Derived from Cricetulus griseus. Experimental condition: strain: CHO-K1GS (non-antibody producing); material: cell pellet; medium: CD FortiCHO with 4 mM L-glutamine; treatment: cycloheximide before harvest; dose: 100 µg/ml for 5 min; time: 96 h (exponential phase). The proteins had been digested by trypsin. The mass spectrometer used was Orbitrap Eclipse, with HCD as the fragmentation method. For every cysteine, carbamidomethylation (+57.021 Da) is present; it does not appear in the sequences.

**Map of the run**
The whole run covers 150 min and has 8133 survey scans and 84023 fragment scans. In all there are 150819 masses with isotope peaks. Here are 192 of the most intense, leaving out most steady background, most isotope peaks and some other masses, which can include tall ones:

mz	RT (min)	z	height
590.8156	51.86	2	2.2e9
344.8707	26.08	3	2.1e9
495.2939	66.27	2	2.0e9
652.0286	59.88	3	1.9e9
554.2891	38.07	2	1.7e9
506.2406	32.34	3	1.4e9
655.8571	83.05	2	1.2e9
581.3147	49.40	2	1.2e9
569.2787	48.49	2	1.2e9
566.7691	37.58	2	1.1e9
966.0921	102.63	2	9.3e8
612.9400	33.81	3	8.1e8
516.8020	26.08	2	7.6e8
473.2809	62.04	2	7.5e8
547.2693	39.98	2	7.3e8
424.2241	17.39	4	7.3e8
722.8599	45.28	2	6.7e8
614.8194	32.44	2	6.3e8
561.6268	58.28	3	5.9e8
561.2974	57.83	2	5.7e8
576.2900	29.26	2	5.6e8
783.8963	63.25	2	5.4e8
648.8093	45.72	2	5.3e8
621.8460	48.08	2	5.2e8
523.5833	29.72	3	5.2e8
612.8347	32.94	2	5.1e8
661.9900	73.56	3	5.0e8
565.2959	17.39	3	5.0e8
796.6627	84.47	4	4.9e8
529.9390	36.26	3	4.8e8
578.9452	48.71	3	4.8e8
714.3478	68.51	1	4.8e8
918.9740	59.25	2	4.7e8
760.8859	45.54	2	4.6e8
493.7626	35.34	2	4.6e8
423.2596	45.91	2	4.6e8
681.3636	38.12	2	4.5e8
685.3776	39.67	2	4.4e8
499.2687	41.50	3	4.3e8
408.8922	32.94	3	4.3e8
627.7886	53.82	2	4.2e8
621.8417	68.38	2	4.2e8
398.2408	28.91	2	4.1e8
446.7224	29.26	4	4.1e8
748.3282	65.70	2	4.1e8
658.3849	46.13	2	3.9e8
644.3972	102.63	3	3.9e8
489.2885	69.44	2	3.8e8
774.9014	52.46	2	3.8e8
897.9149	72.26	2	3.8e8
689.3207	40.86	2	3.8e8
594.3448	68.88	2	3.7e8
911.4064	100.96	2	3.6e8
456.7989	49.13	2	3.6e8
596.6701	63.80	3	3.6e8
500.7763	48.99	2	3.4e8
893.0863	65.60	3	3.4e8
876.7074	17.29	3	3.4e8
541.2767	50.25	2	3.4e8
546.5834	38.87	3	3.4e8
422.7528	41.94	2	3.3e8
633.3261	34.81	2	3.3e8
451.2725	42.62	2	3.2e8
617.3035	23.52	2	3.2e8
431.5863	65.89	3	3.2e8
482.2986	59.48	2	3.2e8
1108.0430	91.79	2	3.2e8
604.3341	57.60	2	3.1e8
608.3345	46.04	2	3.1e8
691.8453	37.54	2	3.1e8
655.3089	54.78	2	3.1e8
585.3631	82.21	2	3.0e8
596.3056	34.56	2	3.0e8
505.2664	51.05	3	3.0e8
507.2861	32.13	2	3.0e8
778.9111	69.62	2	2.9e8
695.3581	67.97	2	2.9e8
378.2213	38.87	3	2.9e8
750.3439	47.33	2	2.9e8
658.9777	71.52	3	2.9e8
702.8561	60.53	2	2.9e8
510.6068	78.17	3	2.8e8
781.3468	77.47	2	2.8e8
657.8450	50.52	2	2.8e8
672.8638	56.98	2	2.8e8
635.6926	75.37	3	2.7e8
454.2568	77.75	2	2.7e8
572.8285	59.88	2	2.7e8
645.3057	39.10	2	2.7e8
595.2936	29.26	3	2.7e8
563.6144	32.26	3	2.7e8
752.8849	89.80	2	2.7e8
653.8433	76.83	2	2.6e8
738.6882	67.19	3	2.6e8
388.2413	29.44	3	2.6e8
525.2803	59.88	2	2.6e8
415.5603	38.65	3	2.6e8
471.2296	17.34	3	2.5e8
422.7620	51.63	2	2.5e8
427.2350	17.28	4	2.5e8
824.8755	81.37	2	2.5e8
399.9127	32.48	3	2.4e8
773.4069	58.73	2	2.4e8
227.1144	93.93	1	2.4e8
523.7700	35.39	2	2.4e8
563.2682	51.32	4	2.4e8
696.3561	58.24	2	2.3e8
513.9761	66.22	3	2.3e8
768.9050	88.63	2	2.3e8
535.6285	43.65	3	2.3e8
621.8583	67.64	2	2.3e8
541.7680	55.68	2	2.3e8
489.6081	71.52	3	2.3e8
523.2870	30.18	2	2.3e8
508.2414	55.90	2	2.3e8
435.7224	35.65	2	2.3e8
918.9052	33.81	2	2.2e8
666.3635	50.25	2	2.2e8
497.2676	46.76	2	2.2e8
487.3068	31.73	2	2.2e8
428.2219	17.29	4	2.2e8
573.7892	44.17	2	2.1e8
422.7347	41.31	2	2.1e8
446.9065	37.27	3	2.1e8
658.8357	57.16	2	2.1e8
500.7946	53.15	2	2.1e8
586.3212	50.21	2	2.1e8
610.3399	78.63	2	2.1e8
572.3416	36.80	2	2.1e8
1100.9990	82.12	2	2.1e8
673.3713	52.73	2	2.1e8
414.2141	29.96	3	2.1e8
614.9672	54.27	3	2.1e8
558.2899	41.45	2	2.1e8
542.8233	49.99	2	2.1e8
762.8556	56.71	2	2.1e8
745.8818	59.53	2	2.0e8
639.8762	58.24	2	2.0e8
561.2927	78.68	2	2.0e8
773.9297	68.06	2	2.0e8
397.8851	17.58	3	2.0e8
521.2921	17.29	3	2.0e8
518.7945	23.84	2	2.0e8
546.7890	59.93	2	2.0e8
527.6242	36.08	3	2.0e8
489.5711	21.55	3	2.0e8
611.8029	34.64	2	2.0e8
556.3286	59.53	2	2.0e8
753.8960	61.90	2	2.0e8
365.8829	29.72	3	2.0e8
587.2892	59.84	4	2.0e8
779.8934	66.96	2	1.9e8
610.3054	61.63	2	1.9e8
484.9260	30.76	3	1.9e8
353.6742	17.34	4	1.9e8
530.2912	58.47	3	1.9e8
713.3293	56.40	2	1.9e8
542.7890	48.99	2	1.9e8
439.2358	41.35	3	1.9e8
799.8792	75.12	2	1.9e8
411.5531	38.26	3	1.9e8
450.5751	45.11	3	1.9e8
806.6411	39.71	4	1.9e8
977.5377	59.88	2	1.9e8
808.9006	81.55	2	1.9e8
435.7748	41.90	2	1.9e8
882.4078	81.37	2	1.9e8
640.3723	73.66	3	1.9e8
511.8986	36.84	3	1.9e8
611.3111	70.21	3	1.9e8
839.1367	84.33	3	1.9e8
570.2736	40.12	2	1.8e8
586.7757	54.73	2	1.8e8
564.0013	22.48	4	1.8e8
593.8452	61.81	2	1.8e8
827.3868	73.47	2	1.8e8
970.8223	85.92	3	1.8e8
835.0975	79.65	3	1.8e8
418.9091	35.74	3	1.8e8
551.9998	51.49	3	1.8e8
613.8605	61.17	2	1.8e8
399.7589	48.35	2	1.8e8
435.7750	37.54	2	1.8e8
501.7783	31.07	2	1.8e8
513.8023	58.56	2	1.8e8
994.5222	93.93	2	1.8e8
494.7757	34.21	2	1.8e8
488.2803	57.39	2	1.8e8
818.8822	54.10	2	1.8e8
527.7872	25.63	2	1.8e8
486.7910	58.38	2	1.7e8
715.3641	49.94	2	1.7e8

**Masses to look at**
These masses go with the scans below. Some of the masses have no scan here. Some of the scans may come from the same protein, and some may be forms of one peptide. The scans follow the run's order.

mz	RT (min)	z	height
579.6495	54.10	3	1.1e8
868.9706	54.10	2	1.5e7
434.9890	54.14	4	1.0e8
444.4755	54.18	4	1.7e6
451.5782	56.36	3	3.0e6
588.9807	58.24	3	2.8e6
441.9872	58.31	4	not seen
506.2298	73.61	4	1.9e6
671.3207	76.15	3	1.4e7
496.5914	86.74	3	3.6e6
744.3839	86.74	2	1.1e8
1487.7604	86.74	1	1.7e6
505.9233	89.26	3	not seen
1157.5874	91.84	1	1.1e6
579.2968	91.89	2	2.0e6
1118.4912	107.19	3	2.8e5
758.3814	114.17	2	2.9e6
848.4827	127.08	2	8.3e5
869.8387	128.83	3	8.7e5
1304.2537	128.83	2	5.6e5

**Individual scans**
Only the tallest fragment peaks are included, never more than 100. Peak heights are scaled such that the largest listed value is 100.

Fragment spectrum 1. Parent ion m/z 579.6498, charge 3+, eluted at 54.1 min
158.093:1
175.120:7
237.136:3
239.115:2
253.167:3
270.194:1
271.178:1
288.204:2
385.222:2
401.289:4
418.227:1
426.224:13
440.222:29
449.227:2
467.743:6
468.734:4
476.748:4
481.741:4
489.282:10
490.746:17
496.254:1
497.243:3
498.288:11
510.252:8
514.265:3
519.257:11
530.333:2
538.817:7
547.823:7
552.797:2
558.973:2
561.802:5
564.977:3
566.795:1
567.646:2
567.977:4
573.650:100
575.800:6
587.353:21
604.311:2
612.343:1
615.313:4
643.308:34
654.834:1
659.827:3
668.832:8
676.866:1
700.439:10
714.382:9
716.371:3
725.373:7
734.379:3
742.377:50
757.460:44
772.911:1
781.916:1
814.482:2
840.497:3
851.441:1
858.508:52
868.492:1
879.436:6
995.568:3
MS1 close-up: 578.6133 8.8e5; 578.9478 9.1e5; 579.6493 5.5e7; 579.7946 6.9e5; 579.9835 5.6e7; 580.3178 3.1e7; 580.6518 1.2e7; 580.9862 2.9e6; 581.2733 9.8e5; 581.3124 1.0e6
Peptide: LRDEEVHTGLGELLR
Estimated confidence: 0.99
Protein: Serpin H1 (I79_021710, G3IDD4)
Identified fragments: {"y1+": 175.120, "y2+": 288.204, "y3+": 401.289, "y4+": 530.333, "y5+": 587.353, "y6+": 700.439, "y7+": 757.460, "y8+": 858.508, "y9+": 995.568, "y9++": 498.288, "y10++": 547.823, "y11++": 612.343, "y12++": 676.866, "y13++": 734.379, "b2+": 270.194, "b3+": 385.222, "b4+": 514.265, "b5+": 643.308, "b6+": 742.377, "b7+": 879.436, "b7++": 440.222, "b8++": 490.746, "b9++": 519.257, "b10++": 575.800, "b11++": 604.311, "b12++": 668.832, "b13++": 725.373, "b14++": 781.916, "y1-NH3+": 158.093, "y2-NH3+": 271.178, "y8-H2O+": 840.497, "y9-H2O++": 489.282, "y10-H2O++": 538.817, "b2-NH3+": 253.167, "b4-H2O+": 496.254, "b4-NH3+": 497.243, "b8-H2O++": 481.741, "b9-H2O++": 510.252, "b10-H2O++": 566.795, "b12-H2O++": 659.827, "b13-H2O++": 716.371, "b14-H2O++": 772.911, "a5+": 615.313, "a6+": 714.382, "a7+": 851.441, "prec-H2O+++": 573.650, "int(VH)": 237.136, "int(HT)": 239.115}

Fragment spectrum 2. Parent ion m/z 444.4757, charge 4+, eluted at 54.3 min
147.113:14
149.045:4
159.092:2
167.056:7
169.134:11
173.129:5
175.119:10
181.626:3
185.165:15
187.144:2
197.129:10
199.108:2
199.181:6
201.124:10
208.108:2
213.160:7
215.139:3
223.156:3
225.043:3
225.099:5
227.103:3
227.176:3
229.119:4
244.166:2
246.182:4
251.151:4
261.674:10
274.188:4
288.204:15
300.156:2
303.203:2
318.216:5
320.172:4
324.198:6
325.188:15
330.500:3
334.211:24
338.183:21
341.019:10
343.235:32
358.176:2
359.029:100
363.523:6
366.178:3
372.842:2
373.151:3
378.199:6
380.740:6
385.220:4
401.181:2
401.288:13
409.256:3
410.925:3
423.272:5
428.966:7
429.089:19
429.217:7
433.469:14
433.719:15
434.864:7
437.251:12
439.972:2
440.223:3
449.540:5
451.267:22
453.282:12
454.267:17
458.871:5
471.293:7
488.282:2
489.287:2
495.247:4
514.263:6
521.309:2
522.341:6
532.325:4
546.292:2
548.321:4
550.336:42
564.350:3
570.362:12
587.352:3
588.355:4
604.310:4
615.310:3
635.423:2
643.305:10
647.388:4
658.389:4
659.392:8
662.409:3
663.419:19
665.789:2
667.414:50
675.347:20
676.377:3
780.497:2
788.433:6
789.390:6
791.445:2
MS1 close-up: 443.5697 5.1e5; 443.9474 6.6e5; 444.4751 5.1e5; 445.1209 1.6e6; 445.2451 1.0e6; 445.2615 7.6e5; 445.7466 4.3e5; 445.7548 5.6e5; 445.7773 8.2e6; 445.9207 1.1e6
Peptide: LRDEEVHTGLGELLR with a calcium ion in place of two protons (+37.947 Da); the site is not settled
Estimated confidence: 0.40
Protein: Serpin H1 (I79_021710, G3IDD4), if the peptide is right
Identified fragments: {"y1+": 175.119, "y2+": 288.204, "y3+": 401.288, "y10+++": 378.199, "b3+": 385.220, "b4+": 514.263, "b5+": 643.305, "b7++": 440.223, "b11++": 604.310, "b12+++": 458.871, "a5+": 615.310, "prec-H2O++++": 439.972}

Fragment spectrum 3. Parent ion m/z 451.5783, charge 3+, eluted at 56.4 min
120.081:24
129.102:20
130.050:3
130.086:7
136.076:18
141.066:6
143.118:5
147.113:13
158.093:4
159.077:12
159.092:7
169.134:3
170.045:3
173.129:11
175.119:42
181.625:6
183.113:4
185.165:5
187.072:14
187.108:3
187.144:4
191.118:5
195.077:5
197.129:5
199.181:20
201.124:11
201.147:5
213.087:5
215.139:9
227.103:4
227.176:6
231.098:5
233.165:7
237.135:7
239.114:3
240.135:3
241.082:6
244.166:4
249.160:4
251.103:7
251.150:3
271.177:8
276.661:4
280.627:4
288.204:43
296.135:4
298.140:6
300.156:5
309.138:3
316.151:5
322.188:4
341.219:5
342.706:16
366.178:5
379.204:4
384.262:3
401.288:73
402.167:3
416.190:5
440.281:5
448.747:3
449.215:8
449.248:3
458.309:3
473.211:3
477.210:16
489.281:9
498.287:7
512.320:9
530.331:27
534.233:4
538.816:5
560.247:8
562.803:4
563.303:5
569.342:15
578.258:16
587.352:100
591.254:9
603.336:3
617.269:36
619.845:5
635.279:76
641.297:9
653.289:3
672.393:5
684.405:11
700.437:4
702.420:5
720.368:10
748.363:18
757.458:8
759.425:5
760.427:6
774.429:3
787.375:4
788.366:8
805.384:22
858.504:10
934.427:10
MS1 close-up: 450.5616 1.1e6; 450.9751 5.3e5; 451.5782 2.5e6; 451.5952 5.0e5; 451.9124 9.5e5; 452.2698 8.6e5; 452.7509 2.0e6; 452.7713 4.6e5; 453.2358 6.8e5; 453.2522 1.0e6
Compared with scan 1, the neutral mass is about 384.21 Da lighter. Shared peaks include scan 1's y2+, y3+, y4+, y5+, y6+, y7+, y8+ and y9++.
Peptide: EEVHTGLGELLR
Estimated confidence: 0.99
Protein: Serpin H1 (I79_021710, G3IDD4)
Identified fragments: {"y1+": 175.119, "y2+": 288.204, "y3+": 401.288, "y3++": 201.147, "y4+": 530.331, "y5+": 587.352, "y6+": 700.437, "y7+": 757.458, "y8+": 858.504, "y9++": 498.287, "b6+": 653.289, "y1-NH3+": 158.093, "y2-NH3+": 271.177, "y3-NH3+": 384.262, "y4-H2O+": 512.320, "y5-H2O+": 569.342, "y9-H2O++": 489.281, "y10-H2O++": 538.816, "y11-H2O++": 603.336, "b2-H2O+": 241.082, "b4-H2O+": 477.210, "b5-H2O+": 578.258, "b6-H2O+": 635.279, "b7-H2O+": 748.363, "b8-H2O+": 805.384, "b9-H2O+": 934.427, "a2+": 231.098, "int(TG-H2O)": 141.066, "int(TG)": 159.077, "int(GE)": 187.072, "int(LL-CO)": 199.181, "int(LL)": 227.176, "int(VH)": 237.135, "int(HT)": 239.114, "int(HTG)": 296.135, "int(LGE)": 300.156, "int(EVH)": 366.178}

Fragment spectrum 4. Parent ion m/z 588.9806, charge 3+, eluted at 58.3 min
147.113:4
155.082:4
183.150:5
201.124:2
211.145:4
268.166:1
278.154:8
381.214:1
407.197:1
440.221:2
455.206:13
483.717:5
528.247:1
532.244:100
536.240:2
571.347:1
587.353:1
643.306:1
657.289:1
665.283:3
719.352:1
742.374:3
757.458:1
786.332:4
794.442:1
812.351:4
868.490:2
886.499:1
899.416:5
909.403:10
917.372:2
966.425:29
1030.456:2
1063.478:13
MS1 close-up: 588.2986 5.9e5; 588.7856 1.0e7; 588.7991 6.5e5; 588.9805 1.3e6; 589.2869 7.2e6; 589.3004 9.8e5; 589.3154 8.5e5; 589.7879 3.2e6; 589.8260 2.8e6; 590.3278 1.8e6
Peptide: LRDEEVHT[Formyl]GLGELLR
Estimated confidence: 0.40
Protein: Serpin H1 (I79_021710, G3IDD4), if the peptide is right
Identified fragments: {"y5+": 587.353, "y7+": 757.458, "y8+": 886.499, "b5+": 643.306, "b6+": 742.374, "b7++": 440.221, "y8-H2O+": 868.490}

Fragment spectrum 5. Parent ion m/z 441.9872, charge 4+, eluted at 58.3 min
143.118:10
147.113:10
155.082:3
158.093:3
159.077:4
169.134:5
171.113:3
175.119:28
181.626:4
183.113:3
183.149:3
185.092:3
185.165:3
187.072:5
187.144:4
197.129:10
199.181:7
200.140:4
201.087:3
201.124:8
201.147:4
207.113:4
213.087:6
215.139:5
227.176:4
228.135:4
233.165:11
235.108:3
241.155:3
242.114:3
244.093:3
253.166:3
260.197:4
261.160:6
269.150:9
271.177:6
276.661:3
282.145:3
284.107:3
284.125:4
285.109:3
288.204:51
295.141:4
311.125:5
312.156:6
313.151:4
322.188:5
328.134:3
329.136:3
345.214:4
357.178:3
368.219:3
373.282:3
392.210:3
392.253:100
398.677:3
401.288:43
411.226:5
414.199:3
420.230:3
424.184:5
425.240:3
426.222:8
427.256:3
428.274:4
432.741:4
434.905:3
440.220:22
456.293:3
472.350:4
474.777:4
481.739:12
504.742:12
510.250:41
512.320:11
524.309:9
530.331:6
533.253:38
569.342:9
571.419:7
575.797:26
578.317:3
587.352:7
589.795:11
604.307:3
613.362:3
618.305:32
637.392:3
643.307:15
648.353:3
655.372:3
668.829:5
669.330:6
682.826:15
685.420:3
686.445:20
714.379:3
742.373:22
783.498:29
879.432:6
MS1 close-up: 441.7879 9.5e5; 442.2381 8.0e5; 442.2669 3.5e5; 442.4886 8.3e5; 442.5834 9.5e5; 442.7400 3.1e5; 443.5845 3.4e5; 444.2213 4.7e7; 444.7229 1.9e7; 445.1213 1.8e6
Against scan 1, the neutral mass is about 27.99 Da heavier. Shared peaks include scan 1's b6+, b7+, b7++, y1+, y2+, y3+, y4+ and y5+. Shifted by that mass, divided by the ion's charge: that scan's b8++ to 504.742, b9++ to 533.253, b10++ to 589.795, b11++ to 618.305, b12++ to 682.826.
Peptide: LRDEEVHT[Formyl]GLGELLR
Estimated confidence: 0.90
Protein: Serpin H1 (I79_021710, G3IDD4)
Identified fragments: {"y1+": 175.119, "y2+": 288.204, "y3+": 401.288, "y3++": 201.147, "y4+": 530.331, "y5+": 587.352, "b5+": 643.307, "b6+": 742.373, "b7+": 879.432, "b7++": 440.220, "b8++": 504.742, "b9++": 533.253, "b10++": 589.795, "b11++": 618.305, "b12++": 682.826, "y1-NH3+": 158.093, "y2-NH3+": 271.177, "y4-H2O+": 512.320, "y5-H2O+": 569.342, "b2-NH3+": 253.166, "b5-H2O++": 313.151, "a6+": 714.379, "int(GLG)": 228.135, "int(T[Formyl]GLG)": 357.178}

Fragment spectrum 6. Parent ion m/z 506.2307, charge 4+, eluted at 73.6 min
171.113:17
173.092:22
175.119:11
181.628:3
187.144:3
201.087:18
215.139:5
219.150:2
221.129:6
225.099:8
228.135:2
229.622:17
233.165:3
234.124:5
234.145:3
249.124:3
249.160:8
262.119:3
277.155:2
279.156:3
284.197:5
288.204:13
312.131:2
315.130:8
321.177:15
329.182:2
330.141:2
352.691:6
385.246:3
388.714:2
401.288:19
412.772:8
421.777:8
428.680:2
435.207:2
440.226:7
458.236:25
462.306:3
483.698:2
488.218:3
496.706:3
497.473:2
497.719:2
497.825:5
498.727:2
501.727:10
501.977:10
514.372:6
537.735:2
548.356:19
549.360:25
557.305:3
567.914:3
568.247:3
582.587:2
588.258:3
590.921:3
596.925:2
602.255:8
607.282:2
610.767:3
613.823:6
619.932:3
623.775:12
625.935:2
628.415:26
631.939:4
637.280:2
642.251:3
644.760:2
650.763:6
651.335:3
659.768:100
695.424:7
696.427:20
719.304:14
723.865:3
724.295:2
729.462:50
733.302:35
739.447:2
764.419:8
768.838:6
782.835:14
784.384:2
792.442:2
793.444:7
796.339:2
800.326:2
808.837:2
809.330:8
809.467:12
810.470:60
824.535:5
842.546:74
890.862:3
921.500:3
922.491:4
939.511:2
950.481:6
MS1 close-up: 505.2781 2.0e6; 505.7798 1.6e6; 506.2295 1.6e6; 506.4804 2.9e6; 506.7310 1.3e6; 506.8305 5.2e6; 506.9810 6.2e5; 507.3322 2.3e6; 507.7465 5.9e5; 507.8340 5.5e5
Peptide: LYGPSSVNFAEDFVHSSK plus a calcium ion in place of two protons (+37.947 Da), site not determined
Estimated confidence: 0.40
Protein: Serpin H1 (I79_021710, G3IDD4), if the peptide is right
Identified fragments: {"y2+": 234.145, "y3+": 321.177, "y4+": 458.236, "y4++": 229.622, "y5+": 557.305, "y5++": 279.156, "y6++": 352.691, "y11++": 659.768, "y14++": 796.339, "y16+++": 582.587, "b2+": 277.155, "y4-H2O+": 440.226, "y11-H2O++": 650.763, "a2+": 249.160, "prec-H2O++++": 501.727, "prec-NH3++++": 501.977, "int(HSS)": 312.131}

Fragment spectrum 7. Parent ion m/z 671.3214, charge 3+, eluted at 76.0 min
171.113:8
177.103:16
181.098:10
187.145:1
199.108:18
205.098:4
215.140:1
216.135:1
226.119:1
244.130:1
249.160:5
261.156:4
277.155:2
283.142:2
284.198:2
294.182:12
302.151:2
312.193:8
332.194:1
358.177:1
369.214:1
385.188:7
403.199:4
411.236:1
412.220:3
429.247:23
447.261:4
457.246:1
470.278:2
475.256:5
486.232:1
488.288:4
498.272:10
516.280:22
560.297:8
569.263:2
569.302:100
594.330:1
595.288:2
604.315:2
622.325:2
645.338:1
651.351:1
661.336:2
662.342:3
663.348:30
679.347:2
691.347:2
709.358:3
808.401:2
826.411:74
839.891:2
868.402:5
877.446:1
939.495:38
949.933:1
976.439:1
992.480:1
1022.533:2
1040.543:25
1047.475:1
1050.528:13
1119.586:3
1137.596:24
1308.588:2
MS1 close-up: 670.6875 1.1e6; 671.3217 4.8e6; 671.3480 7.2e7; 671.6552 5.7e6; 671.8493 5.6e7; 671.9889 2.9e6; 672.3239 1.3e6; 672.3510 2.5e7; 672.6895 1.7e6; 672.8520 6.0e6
Peptide: LYGPSSVNFAEDFVHSS[Formyl]K
Estimated confidence: 0.20
Runners-up: LYGPSSVNFAEDFVHS[Formyl]SK, probability 0.20
The doubt is over which residue is modified.
Protein: Serpin H1 (I79_021710, G3IDD4), if the peptide is right
Identified fragments (top candidate): {"y4+": 486.232, "y8+": 976.439, "y9+": 1047.475, "y11+": 1308.588, "y15++": 839.891, "y16++": 868.402, "y17++": 949.933, "b2+": 277.155, "y2-H2O+": 244.130, "y6-NH3++": 358.177, "a2+": 249.160}

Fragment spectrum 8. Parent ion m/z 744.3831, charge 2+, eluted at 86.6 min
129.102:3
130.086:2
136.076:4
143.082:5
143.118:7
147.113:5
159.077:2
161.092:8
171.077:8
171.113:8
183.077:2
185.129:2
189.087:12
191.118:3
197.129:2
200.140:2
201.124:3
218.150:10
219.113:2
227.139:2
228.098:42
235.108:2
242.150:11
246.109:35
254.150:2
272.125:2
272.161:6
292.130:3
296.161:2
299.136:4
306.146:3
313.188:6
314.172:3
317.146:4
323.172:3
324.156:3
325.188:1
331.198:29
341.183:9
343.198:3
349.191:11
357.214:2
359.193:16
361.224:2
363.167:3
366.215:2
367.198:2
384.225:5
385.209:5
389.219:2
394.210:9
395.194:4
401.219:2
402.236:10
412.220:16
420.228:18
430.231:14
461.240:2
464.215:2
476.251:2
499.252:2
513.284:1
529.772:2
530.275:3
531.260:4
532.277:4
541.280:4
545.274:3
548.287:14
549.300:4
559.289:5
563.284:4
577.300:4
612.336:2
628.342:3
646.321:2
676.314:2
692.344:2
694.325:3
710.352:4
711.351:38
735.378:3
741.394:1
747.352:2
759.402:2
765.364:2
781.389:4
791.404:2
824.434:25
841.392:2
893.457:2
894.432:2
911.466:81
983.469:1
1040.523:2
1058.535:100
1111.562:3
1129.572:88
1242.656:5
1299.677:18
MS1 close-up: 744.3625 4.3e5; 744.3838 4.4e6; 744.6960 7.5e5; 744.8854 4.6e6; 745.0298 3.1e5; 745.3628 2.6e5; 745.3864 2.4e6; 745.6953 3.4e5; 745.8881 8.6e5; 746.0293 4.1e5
Peptide: STGLAFSLYQAMAK
Estimated confidence: 0.99
Protein: Serpin H1 (I79_021710, G3IDD4)
Identified fragments: {"y1+": 147.113, "y2+": 218.150, "y3+": 349.191, "y4+": 420.228, "y5+": 548.287, "y6+": 711.351, "y7+": 824.434, "y8+": 911.466, "y9+": 1058.535, "y9++": 529.772, "y10+": 1129.572, "y11+": 1242.656, "y12+": 1299.677, "b2+": 189.087, "b3+": 246.109, "b4+": 359.193, "b5+": 430.231, "b6+": 577.300, "y1-H2O+": 129.102, "y1-NH3+": 130.086, "y2-H2O+": 200.140, "y2-NH3+": 201.124, "y5-NH3+": 531.260, "y6-NH3+": 694.325, "y8-H2O+": 893.457, "y8-NH3+": 894.432, "y9-H2O+": 1040.523, "y10-H2O+": 1111.562, "b2-H2O+": 171.077, "b3-H2O+": 228.098, "b4-H2O+": 341.183, "b5-H2O+": 412.220, "b6-H2O+": 559.289, "b7-H2O+": 646.321, "b8-H2O+": 759.402, "a2+": 161.092, "a4+": 331.198, "a5+": 402.236, "a6+": 549.300, "prec-H2O++": 735.378, "int(GL-CO)": 143.118, "int(TG)": 159.077, "int(GL)": 171.113, "int(LA)": 185.129, "int(AF-CO)": 191.118, "int(AF)": 219.113, "int(FS)": 235.108, "int(GLA)": 242.150, "int(TGL-H2O)": 254.150, "int(TGL)": 272.161, "int(YQ)": 292.130, "int(AFS)": 306.146, "int(TGLA)": 343.198, "int(YQA)": 363.167, "int(GLAF)": 389.219, "int(LYQA)": 476.251, "immonium Y": 136.076}

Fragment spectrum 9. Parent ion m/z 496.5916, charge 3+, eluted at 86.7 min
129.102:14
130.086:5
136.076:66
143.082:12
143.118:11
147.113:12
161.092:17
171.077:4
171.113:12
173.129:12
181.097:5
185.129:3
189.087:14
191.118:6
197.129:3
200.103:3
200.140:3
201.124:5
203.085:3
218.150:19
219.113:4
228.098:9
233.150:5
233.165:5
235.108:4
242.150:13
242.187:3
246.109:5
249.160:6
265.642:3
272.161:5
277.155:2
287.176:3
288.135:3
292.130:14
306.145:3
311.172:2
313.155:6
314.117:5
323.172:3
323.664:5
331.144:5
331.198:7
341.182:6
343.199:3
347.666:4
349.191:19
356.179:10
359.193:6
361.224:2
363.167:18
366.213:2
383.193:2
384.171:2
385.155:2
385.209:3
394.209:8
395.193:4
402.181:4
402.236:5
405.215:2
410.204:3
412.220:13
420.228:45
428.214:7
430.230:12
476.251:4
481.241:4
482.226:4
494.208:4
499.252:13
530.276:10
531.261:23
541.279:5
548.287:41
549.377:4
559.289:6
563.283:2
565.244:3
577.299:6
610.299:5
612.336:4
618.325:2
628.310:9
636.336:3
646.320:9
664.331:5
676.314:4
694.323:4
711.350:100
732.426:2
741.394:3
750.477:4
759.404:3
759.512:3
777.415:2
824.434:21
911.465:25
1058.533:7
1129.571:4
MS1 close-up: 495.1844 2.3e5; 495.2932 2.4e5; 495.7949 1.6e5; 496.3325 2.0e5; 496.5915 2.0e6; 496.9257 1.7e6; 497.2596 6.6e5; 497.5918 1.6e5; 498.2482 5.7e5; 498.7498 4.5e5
The same neutral mass as scan 8, in a different charge state and at about the same time. Shared peaks include scan 8's y3+, y4+, y5+, y6+, y7+, y8+, y9+ and y10+.
Peptide: STGLAFSLYQAMAK
Estimated confidence: 0.99
Protein: Serpin H1 (I79_021710, G3IDD4)
Identified fragments: {"y1+": 147.113, "y2+": 218.150, "y3+": 349.191, "y4+": 420.228, "y5+": 548.287, "y6+": 711.350, "y6++": 356.179, "y7+": 824.434, "y8+": 911.465, "y9+": 1058.533, "y10+": 1129.571, "b2+": 189.087, "b3+": 246.109, "b4+": 359.193, "b5+": 430.230, "b6+": 577.299, "b7+": 664.331, "b8+": 777.415, "y1-H2O+": 129.102, "y1-NH3+": 130.086, "y2-H2O+": 200.140, "y2-NH3+": 201.124, "y5-NH3+": 531.261, "y6-NH3+": 694.323, "y6-NH3++": 347.666, "b2-H2O+": 171.077, "b3-H2O+": 228.098, "b4-H2O+": 341.182, "b5-H2O+": 412.220, "b6-H2O+": 559.289, "b7-H2O+": 646.320, "b8-H2O+": 759.404, "a2+": 161.092, "a4+": 331.198, "a5+": 402.236, "a7+": 636.336, "int(GL-CO)": 143.118, "int(GL)": 171.113, "int(LA)": 185.129, "int(AF-CO)": 191.118, "int(QA)": 200.103, "int(AM)": 203.085, "int(AF)": 219.113, "int(FS)": 235.108, "int(GLA)": 242.150, "int(LY-CO)": 249.160, "int(TGL)": 272.161, "int(LY)": 277.155, "int(AFS-H2O)": 288.135, "int(YQ)": 292.130, "int(AFS)": 306.145, "int(QAM)": 331.144, "int(TGLA)": 343.199, "int(YQA)": 363.167, "int(QAMA)": 402.181, "int(LYQ)": 405.215, "int(LYQA)": 476.251, "int(YQAM)": 494.208, "immonium Y": 136.076}

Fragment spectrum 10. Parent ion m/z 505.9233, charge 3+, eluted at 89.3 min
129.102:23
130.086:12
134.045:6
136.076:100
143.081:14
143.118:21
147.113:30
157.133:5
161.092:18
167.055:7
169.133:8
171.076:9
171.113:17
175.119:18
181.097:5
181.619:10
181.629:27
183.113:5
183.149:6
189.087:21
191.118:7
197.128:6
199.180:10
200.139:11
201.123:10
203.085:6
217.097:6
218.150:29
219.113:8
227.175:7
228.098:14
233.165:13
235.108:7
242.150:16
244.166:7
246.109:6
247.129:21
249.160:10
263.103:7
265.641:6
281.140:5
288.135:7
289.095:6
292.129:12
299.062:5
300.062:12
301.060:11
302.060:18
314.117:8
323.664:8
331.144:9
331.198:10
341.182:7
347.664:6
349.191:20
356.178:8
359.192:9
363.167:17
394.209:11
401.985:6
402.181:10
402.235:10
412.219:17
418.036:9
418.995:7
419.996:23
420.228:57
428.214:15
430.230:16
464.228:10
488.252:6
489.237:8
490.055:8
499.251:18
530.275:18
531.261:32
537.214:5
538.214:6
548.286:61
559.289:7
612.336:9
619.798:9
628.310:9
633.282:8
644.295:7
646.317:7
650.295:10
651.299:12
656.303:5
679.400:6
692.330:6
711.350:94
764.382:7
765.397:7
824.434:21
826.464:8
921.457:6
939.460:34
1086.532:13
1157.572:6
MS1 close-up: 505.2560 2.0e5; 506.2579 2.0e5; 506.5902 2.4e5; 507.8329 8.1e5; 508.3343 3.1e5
Relative to scan 9, this peptide measures about 28.00 Da heavier. Shared peaks include scan 9's y1+, y2+, y3+, y4+, y5+, y6+, y6++ and y7+. Shifted by that mass: that scan's b7+ to 692.330, y8+ to 939.460, y9+ to 1086.532, y10+ to 1157.572.
Peptide: STGLAFS[Formyl]LYQAMAK
Estimated confidence: 0.90
Protein: Serpin H1 (I79_021710, G3IDD4)
Identified fragments: {"y1+": 147.113, "y2+": 218.150, "y3+": 349.191, "y4+": 420.228, "y5+": 548.286, "y6+": 711.350, "y6++": 356.178, "y7+": 824.434, "y8+": 939.460, "y9+": 1086.532, "y10+": 1157.572, "b2+": 189.087, "b3+": 246.109, "b4+": 359.192, "b5+": 430.230, "b7+": 692.330, "y1-H2O+": 129.102, "y1-NH3+": 130.086, "y2-H2O+": 200.139, "y2-NH3+": 201.123, "y5-NH3+": 531.261, "y6-NH3++": 347.664, "y8-H2O+": 921.457, "b2-H2O+": 171.076, "b3-H2O+": 228.098, "b4-H2O+": 341.182, "b5-H2O+": 412.219, "b6-H2O+": 559.289, "a2+": 161.092, "a4+": 331.198, "a5+": 402.235, "int(GL-CO)": 143.118, "int(GL)": 171.113, "int(AF-CO)": 191.118, "int(AM)": 203.085, "int(AF)": 219.113, "int(FS[Formyl]-CO)": 235.108, "int(GLA)": 242.150, "int(FS[Formyl])": 263.103, "int(YQ)": 292.129, "int(QAM)": 331.144, "int(YQA)": 363.167, "int(QAMA)": 402.181, "immonium Y": 136.076}

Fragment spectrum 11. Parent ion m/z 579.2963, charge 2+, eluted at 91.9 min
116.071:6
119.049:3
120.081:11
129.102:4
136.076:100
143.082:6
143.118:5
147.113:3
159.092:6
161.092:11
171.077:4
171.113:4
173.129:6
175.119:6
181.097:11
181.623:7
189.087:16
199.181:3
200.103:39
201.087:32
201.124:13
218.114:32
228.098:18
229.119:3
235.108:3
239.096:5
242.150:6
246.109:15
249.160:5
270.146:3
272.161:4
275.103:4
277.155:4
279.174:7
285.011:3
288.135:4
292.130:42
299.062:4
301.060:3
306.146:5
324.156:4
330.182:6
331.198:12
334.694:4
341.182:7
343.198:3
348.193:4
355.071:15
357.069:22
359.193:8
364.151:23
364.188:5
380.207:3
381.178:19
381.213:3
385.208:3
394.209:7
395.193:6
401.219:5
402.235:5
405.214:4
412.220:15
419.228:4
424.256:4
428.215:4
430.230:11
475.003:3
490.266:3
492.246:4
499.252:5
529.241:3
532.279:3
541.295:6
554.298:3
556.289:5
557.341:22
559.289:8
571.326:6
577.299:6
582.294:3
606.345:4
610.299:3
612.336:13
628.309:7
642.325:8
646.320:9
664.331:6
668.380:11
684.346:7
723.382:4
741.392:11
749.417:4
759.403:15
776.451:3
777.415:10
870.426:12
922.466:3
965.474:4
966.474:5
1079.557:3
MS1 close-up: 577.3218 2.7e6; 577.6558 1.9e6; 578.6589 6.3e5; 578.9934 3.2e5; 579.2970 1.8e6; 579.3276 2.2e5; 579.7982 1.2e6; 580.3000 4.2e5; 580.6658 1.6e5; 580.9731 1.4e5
Against scan 8, the neutral mass is about 330.17 Da lighter. Recurring here: that scan's b2+, b3+, b4+, b5+ and b6+. Moved by the same mass: scan 8's y5+ to 218.114 (y2+ here), y6+ to 381.178 (y3+ here).
Peptide: STGLAFSLYQA
Estimated confidence: 0.99
Protein: Serpin H1 (I79_021710, G3IDD4)
Identified fragments: {"y2+": 218.114, "y3+": 381.178, "b2+": 189.087, "b3+": 246.109, "b4+": 359.193, "b5+": 430.230, "b6+": 577.299, "b7+": 664.331, "b8+": 777.415, "y2-H2O+": 200.103, "y2-NH3+": 201.087, "y3-NH3+": 364.151, "b2-H2O+": 171.077, "b3-H2O+": 228.098, "b4-H2O+": 341.182, "b5-H2O+": 412.220, "b6-H2O+": 559.289, "b7-H2O+": 646.320, "b8-H2O+": 759.403, "b9-H2O+": 922.466, "a2+": 161.092, "a4+": 331.198, "a5+": 402.235, "a8+": 749.417, "int(GL-CO)": 143.118, "int(GL)": 171.113, "int(SL-CO)": 173.129, "int(SL)": 201.124, "int(FS)": 235.108, "int(GLA)": 242.150, "int(LY-CO)": 249.160, "int(TGL)": 272.161, "int(LY)": 277.155, "int(AFS-H2O)": 288.135, "int(YQ)": 292.130, "int(AFS)": 306.146, "int(FSL-H2O)": 330.182, "int(TGLA)": 343.198, "int(FSL)": 348.193, "int(SLY)": 364.188, "int(LYQ)": 405.214, "int(LAFS)": 419.228, "int(SLYQ)": 492.246, "immonium F": 120.081, "immonium Y": 136.076}

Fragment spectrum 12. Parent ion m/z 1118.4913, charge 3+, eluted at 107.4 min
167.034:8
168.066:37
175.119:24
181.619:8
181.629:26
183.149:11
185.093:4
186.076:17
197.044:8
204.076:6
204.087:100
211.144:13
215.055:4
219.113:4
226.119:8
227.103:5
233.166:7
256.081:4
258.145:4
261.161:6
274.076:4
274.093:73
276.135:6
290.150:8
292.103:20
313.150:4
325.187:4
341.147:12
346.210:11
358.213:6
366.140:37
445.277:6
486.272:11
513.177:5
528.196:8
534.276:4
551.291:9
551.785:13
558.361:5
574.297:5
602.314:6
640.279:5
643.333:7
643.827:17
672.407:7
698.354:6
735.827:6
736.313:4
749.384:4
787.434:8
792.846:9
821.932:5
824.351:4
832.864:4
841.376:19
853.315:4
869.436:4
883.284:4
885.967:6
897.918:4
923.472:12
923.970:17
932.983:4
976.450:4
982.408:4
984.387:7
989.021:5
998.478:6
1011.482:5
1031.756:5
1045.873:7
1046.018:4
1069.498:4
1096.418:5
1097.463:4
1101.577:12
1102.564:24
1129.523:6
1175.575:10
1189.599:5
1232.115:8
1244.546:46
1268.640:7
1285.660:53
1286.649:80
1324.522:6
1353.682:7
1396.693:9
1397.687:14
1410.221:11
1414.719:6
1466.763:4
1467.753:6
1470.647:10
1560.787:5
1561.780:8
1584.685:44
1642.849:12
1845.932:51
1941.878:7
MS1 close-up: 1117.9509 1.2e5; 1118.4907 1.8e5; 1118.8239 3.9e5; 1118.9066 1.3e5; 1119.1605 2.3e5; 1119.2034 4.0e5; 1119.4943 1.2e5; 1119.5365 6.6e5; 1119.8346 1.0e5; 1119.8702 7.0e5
Peptide: no confident match

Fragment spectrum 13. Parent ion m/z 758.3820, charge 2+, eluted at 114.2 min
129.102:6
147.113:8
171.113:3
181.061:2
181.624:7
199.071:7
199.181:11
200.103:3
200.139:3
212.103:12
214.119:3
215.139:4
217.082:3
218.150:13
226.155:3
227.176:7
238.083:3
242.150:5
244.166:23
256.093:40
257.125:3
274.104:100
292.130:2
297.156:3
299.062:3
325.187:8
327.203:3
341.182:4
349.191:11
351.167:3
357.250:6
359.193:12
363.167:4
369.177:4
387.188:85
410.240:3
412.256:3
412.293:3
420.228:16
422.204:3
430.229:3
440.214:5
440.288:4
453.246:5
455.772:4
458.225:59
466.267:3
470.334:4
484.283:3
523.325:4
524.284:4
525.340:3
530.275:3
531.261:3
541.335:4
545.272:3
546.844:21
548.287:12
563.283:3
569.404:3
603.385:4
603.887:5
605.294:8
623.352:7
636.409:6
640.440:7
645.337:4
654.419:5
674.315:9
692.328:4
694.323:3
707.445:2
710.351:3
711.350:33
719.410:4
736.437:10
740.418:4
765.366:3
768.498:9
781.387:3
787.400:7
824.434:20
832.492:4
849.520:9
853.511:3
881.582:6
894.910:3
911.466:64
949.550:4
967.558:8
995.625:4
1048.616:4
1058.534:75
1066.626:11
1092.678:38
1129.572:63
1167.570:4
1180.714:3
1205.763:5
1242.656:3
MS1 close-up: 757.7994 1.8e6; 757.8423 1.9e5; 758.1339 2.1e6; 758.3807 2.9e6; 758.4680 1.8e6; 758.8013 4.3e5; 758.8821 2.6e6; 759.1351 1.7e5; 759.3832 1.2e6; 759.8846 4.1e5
The same neutral mass as scan 10, at another charge, but 25 min later. A modification may sit on another residue here, which would move the fragments between the two sites. Recurring here: scan 10's b7+, y1+, y2+, y3+, y4+, y5+, y6+ and y7+.
Peptide: [Formyl]-STGLAFSLYQAMAK
Estimated confidence: 0.70
Runners-up: S[Formyl]TGLAFSLYQAMAK, probability 0.10; ST[Formyl]GLAFSLYQAMAK, probability 0.05
The doubt is over which residue is modified.
Protein: Serpin H1 (I79_021710, G3IDD4)
Identified fragments (top candidate): {"y1+": 147.113, "y2+": 218.150, "y3+": 349.191, "y4+": 420.228, "y5+": 548.287, "y6+": 711.350, "y7+": 824.434, "y8+": 911.466, "y9+": 1058.534, "y10+": 1129.572, "y11+": 1242.656, "b2+": 217.082, "b3+": 274.104, "b4+": 387.188, "b5+": 458.225, "b6+": 605.294, "b7+": 692.328, "b11+": 1167.570, "y1-H2O+": 129.102, "y2-H2O+": 200.139, "y5-NH3+": 531.261, "y6-NH3+": 694.323, "b2-H2O+": 199.071, "b3-H2O+": 256.093, "b4-H2O+": 369.177, "b5-H2O+": 440.214, "b7-H2O+": 674.315, "b8-H2O+": 787.400, "a4+": 359.193, "a5+": 430.229, "int(GL)": 171.113, "int(QA)": 200.103, "int(GLA)": 242.150, "int(YQ)": 292.130, "int(YQA)": 363.167}

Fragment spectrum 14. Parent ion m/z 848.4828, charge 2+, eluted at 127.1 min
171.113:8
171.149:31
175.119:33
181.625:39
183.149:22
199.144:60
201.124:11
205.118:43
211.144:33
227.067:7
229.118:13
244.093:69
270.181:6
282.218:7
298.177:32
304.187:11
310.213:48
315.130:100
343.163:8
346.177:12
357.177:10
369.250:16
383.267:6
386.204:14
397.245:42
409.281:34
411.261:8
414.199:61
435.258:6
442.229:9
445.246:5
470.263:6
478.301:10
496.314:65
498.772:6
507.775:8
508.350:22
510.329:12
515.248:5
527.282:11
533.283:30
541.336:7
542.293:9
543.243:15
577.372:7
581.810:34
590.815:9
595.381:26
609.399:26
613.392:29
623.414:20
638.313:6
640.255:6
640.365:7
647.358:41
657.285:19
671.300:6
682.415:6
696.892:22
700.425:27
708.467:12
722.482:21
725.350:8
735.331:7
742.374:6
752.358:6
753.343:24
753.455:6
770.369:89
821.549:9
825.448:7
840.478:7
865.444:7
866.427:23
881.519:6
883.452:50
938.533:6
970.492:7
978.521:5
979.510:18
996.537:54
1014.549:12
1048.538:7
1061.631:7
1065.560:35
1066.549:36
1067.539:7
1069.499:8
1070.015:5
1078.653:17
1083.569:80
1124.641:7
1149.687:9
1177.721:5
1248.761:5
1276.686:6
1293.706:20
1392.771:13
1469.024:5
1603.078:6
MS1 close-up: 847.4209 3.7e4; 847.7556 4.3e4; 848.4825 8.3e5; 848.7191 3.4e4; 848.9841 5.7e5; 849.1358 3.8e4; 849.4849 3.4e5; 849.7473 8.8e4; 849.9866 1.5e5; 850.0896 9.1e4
Peptide: DQAVENILLSPLVVVS
Estimated confidence: 0.99
Protein: a variant or close relative of Serpin H1 (I79_021710, G3IDD4)
Identified fragments: {"y2+": 205.118, "y3+": 304.187, "y6+": 613.392, "y7+": 700.425, "b2+": 244.093, "b3+": 315.130, "b4+": 414.199, "b5+": 543.243, "b6+": 657.285, "b7+": 770.369, "b8+": 883.452, "b9+": 996.537, "b10+": 1083.569, "b12+": 1293.706, "b13+": 1392.771, "y6-H2O+": 595.381, "y7-H2O+": 682.415, "b2-NH3+": 227.067, "b6-NH3+": 640.255, "b7-H2O+": 752.358, "b7-NH3+": 753.343, "b8-H2O+": 865.444, "b8-NH3+": 866.427, "b9-H2O+": 978.521, "b9-NH3+": 979.510, "b10-H2O+": 1065.560, "b10-NH3+": 1066.549, "b12-NH3+": 1276.686, "a4+": 386.204, "a5+": 515.248, "a7+": 742.374, "int(AV)": 171.113, "int(VV-CO)": 171.149, "int(PL-CO)": 183.149, "int(VV)": 199.144, "int(LS)": 201.124, "int(PL)": 211.144, "int(VE)": 229.118, "int(LSP)": 298.177, "int(PLV)": 310.213, "int(VEN)": 343.163, "int(ENI)": 357.177, "int(SPLV)": 397.245, "int(PLVV)": 409.281, "int(LLSP)": 411.261, "int(ENIL)": 470.263, "int(PLVVV)": 508.350}

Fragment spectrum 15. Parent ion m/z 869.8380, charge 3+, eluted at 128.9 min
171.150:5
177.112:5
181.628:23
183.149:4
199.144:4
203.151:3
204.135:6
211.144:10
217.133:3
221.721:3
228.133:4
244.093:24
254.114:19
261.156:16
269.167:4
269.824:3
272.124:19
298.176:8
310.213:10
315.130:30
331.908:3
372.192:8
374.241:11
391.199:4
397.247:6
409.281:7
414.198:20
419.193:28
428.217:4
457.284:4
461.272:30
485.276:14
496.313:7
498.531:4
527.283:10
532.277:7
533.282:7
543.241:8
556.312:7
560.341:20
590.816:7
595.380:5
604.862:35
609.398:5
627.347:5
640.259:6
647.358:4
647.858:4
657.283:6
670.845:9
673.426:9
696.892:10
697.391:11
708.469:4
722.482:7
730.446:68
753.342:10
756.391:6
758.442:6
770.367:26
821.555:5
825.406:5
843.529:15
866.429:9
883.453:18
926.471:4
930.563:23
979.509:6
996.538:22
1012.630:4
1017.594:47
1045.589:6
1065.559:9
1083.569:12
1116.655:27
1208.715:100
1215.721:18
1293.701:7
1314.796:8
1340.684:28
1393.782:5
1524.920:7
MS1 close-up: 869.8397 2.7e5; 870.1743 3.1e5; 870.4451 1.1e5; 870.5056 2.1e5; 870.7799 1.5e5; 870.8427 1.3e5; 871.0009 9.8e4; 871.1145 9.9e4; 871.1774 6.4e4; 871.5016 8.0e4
Relative to scan 14, the neutral mass is about 911.54 Da heavier. Shared peaks include that scan's b4+, b5+, b6+, b7+, b8+, b9+, b10+ and b12+. Shifted by that mass: scan 14's y2+ to 1116.655 (y12+ here), y3+ to 1215.721 (y13+ here).
Peptide: DQAVENILLSPLVVVSSLGLVSLGGK
Estimated confidence: 0.99
Protein: a variant or close relative of Serpin H1 (I79_021710, G3IDD4)
Identified fragments: {"y2+": 204.135, "y3+": 261.156, "y4+": 374.241, "y5+": 461.272, "y6+": 560.341, "y7+": 673.426, "y8+": 730.446, "y9+": 843.529, "y10+": 930.563, "y11+": 1017.594, "y12+": 1116.655, "y13+": 1215.721, "y14+": 1314.796, "b2+": 244.093, "b3+": 315.130, "b4+": 414.198, "b5+": 543.241, "b6+": 657.283, "b7+": 770.367, "b8+": 883.453, "b9+": 996.538, "b10+": 1083.569, "b12+": 1293.701, "b6-NH3+": 640.259, "b7-NH3+": 753.342, "b8-NH3+": 866.429, "b9-NH3+": 979.509, "b10-H2O+": 1065.559, "int(VV-CO)": 171.150, "int(PL-CO)": 183.149, "int(VV)": 199.144, "int(PL)": 211.144, "int(NI)": 228.133, "int(LSP)": 298.176, "int(PLV)": 310.213, "int(SPLV)": 397.247, "int(PLVV)": 409.281, "int(QAVE)": 428.217, "int(PLVVVS)": 595.380}

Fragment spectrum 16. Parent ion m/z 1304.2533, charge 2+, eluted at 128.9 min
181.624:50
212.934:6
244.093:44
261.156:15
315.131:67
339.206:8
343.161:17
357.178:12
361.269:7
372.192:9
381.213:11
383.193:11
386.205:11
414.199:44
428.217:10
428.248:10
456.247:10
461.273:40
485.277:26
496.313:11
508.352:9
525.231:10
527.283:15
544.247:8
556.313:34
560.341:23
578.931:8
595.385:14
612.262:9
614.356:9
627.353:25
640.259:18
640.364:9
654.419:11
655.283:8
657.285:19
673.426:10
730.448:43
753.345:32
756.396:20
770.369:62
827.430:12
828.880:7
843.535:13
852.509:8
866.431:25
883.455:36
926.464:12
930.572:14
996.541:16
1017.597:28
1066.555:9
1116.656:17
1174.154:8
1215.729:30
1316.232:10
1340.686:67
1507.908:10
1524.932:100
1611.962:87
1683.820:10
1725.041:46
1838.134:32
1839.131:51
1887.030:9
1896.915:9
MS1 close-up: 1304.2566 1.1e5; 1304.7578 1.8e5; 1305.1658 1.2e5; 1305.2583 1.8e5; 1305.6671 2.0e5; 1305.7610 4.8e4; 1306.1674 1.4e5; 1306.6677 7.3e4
The same neutral mass as scan 15, at another charge and at about the same time. Recurring here: that scan's y6+, y7+, y8+, y9+, y10+, y11+, y12+ and y13+.
Peptide: DQAVENILLSPLVVVSSLGLVSLGGK
Estimated confidence: 0.99
Protein: a variant or close relative of Serpin H1 (I79_021710, G3IDD4)
Identified fragments: {"y3+": 261.156, "y5+": 461.273, "y6+": 560.341, "y7+": 673.426, "y8+": 730.448, "y9+": 843.535, "y10+": 930.572, "y11+": 1017.597, "y12+": 1116.656, "y13+": 1215.729, "y16+": 1524.932, "y17+": 1611.962, "y18+": 1725.041, "y19+": 1838.134, "b2+": 244.093, "b3+": 315.131, "b4+": 414.199, "b6+": 657.285, "b7+": 770.369, "b8+": 883.455, "b9+": 996.541, "y16-NH3+": 1507.908, "b5-H2O+": 525.231, "b6-NH3+": 640.259, "b7-NH3+": 753.345, "b8-NH3+": 866.431, "b10-NH3+": 1066.555, "a4+": 386.205, "int(VEN)": 343.161, "int(ENI)": 357.178, "int(QAVE)": 428.217, "int(VENI)": 456.247, "int(PLVVV)": 508.352, "int(PLVVVS)": 595.385, "y19+ 13C": 1839.131}

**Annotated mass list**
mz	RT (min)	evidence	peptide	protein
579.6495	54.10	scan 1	LRDEEVHTGLGELLR	Serpin H1 (G3IDD4)
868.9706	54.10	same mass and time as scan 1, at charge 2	LRDEEVHTGLGELLR	Serpin H1 (G3IDD4)
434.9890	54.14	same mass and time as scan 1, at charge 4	LRDEEVHTGLGELLR	Serpin H1 (G3IDD4)
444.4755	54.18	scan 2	LRDEEVHTGLGELLR with a calcium ion in place of two protons (+37.947 Da); the site is not settled (only a guess)	Serpin H1 (G3IDD4), if the peptide is right
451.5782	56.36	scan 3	EEVHTGLGELLR	Serpin H1 (G3IDD4)
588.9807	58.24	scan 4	LRDEEVHT[Formyl]GLGELLR (only a guess)	Serpin H1 (G3IDD4), if the peptide is right
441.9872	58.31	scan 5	LRDEEVHT[Formyl]GLGELLR	Serpin H1 (G3IDD4)
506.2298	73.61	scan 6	LYGPSSVNFAEDFVHSSK with a calcium ion in place of two protons (+37.947 Da); the site is not settled (only a guess)	Serpin H1 (G3IDD4), if the peptide is right
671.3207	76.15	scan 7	LYGPSSVNFAEDFVHSS[Formyl]K (only a guess)	Serpin H1 (G3IDD4), if the peptide is right
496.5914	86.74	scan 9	STGLAFSLYQAMAK	Serpin H1 (G3IDD4)
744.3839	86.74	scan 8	STGLAFSLYQAMAK	Serpin H1 (G3IDD4)
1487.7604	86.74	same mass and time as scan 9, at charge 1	STGLAFSLYQAMAK	Serpin H1 (G3IDD4)
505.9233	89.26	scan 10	STGLAFS[Formyl]LYQAMAK	Serpin H1 (G3IDD4)
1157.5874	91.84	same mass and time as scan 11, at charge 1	STGLAFSLYQA	Serpin H1 (G3IDD4)
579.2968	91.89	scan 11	STGLAFSLYQA	Serpin H1 (G3IDD4)
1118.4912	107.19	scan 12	unknown	-
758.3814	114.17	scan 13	[Formyl]-STGLAFSLYQAMAK (site uncertain)	Serpin H1 (G3IDD4)
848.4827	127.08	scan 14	DQAVENILLSPLVVVS	a variant or close relative of Serpin H1 (G3IDD4)
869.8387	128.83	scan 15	DQAVENILLSPLVVVSSLGLVSLGGK	a variant or close relative of Serpin H1 (G3IDD4)
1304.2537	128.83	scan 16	DQAVENILLSPLVVVSSLGLVSLGGK	a variant or close relative of Serpin H1 (G3IDD4)

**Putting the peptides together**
- Scans 1, 3, 5, 8, 9, 10, 11, 13, 14, 15 and 16: 6 peptides of Serpin H1 (I79_021710, G3IDD4) or of its close relatives. Scans 2, 4, 6 and 7 may belong here too.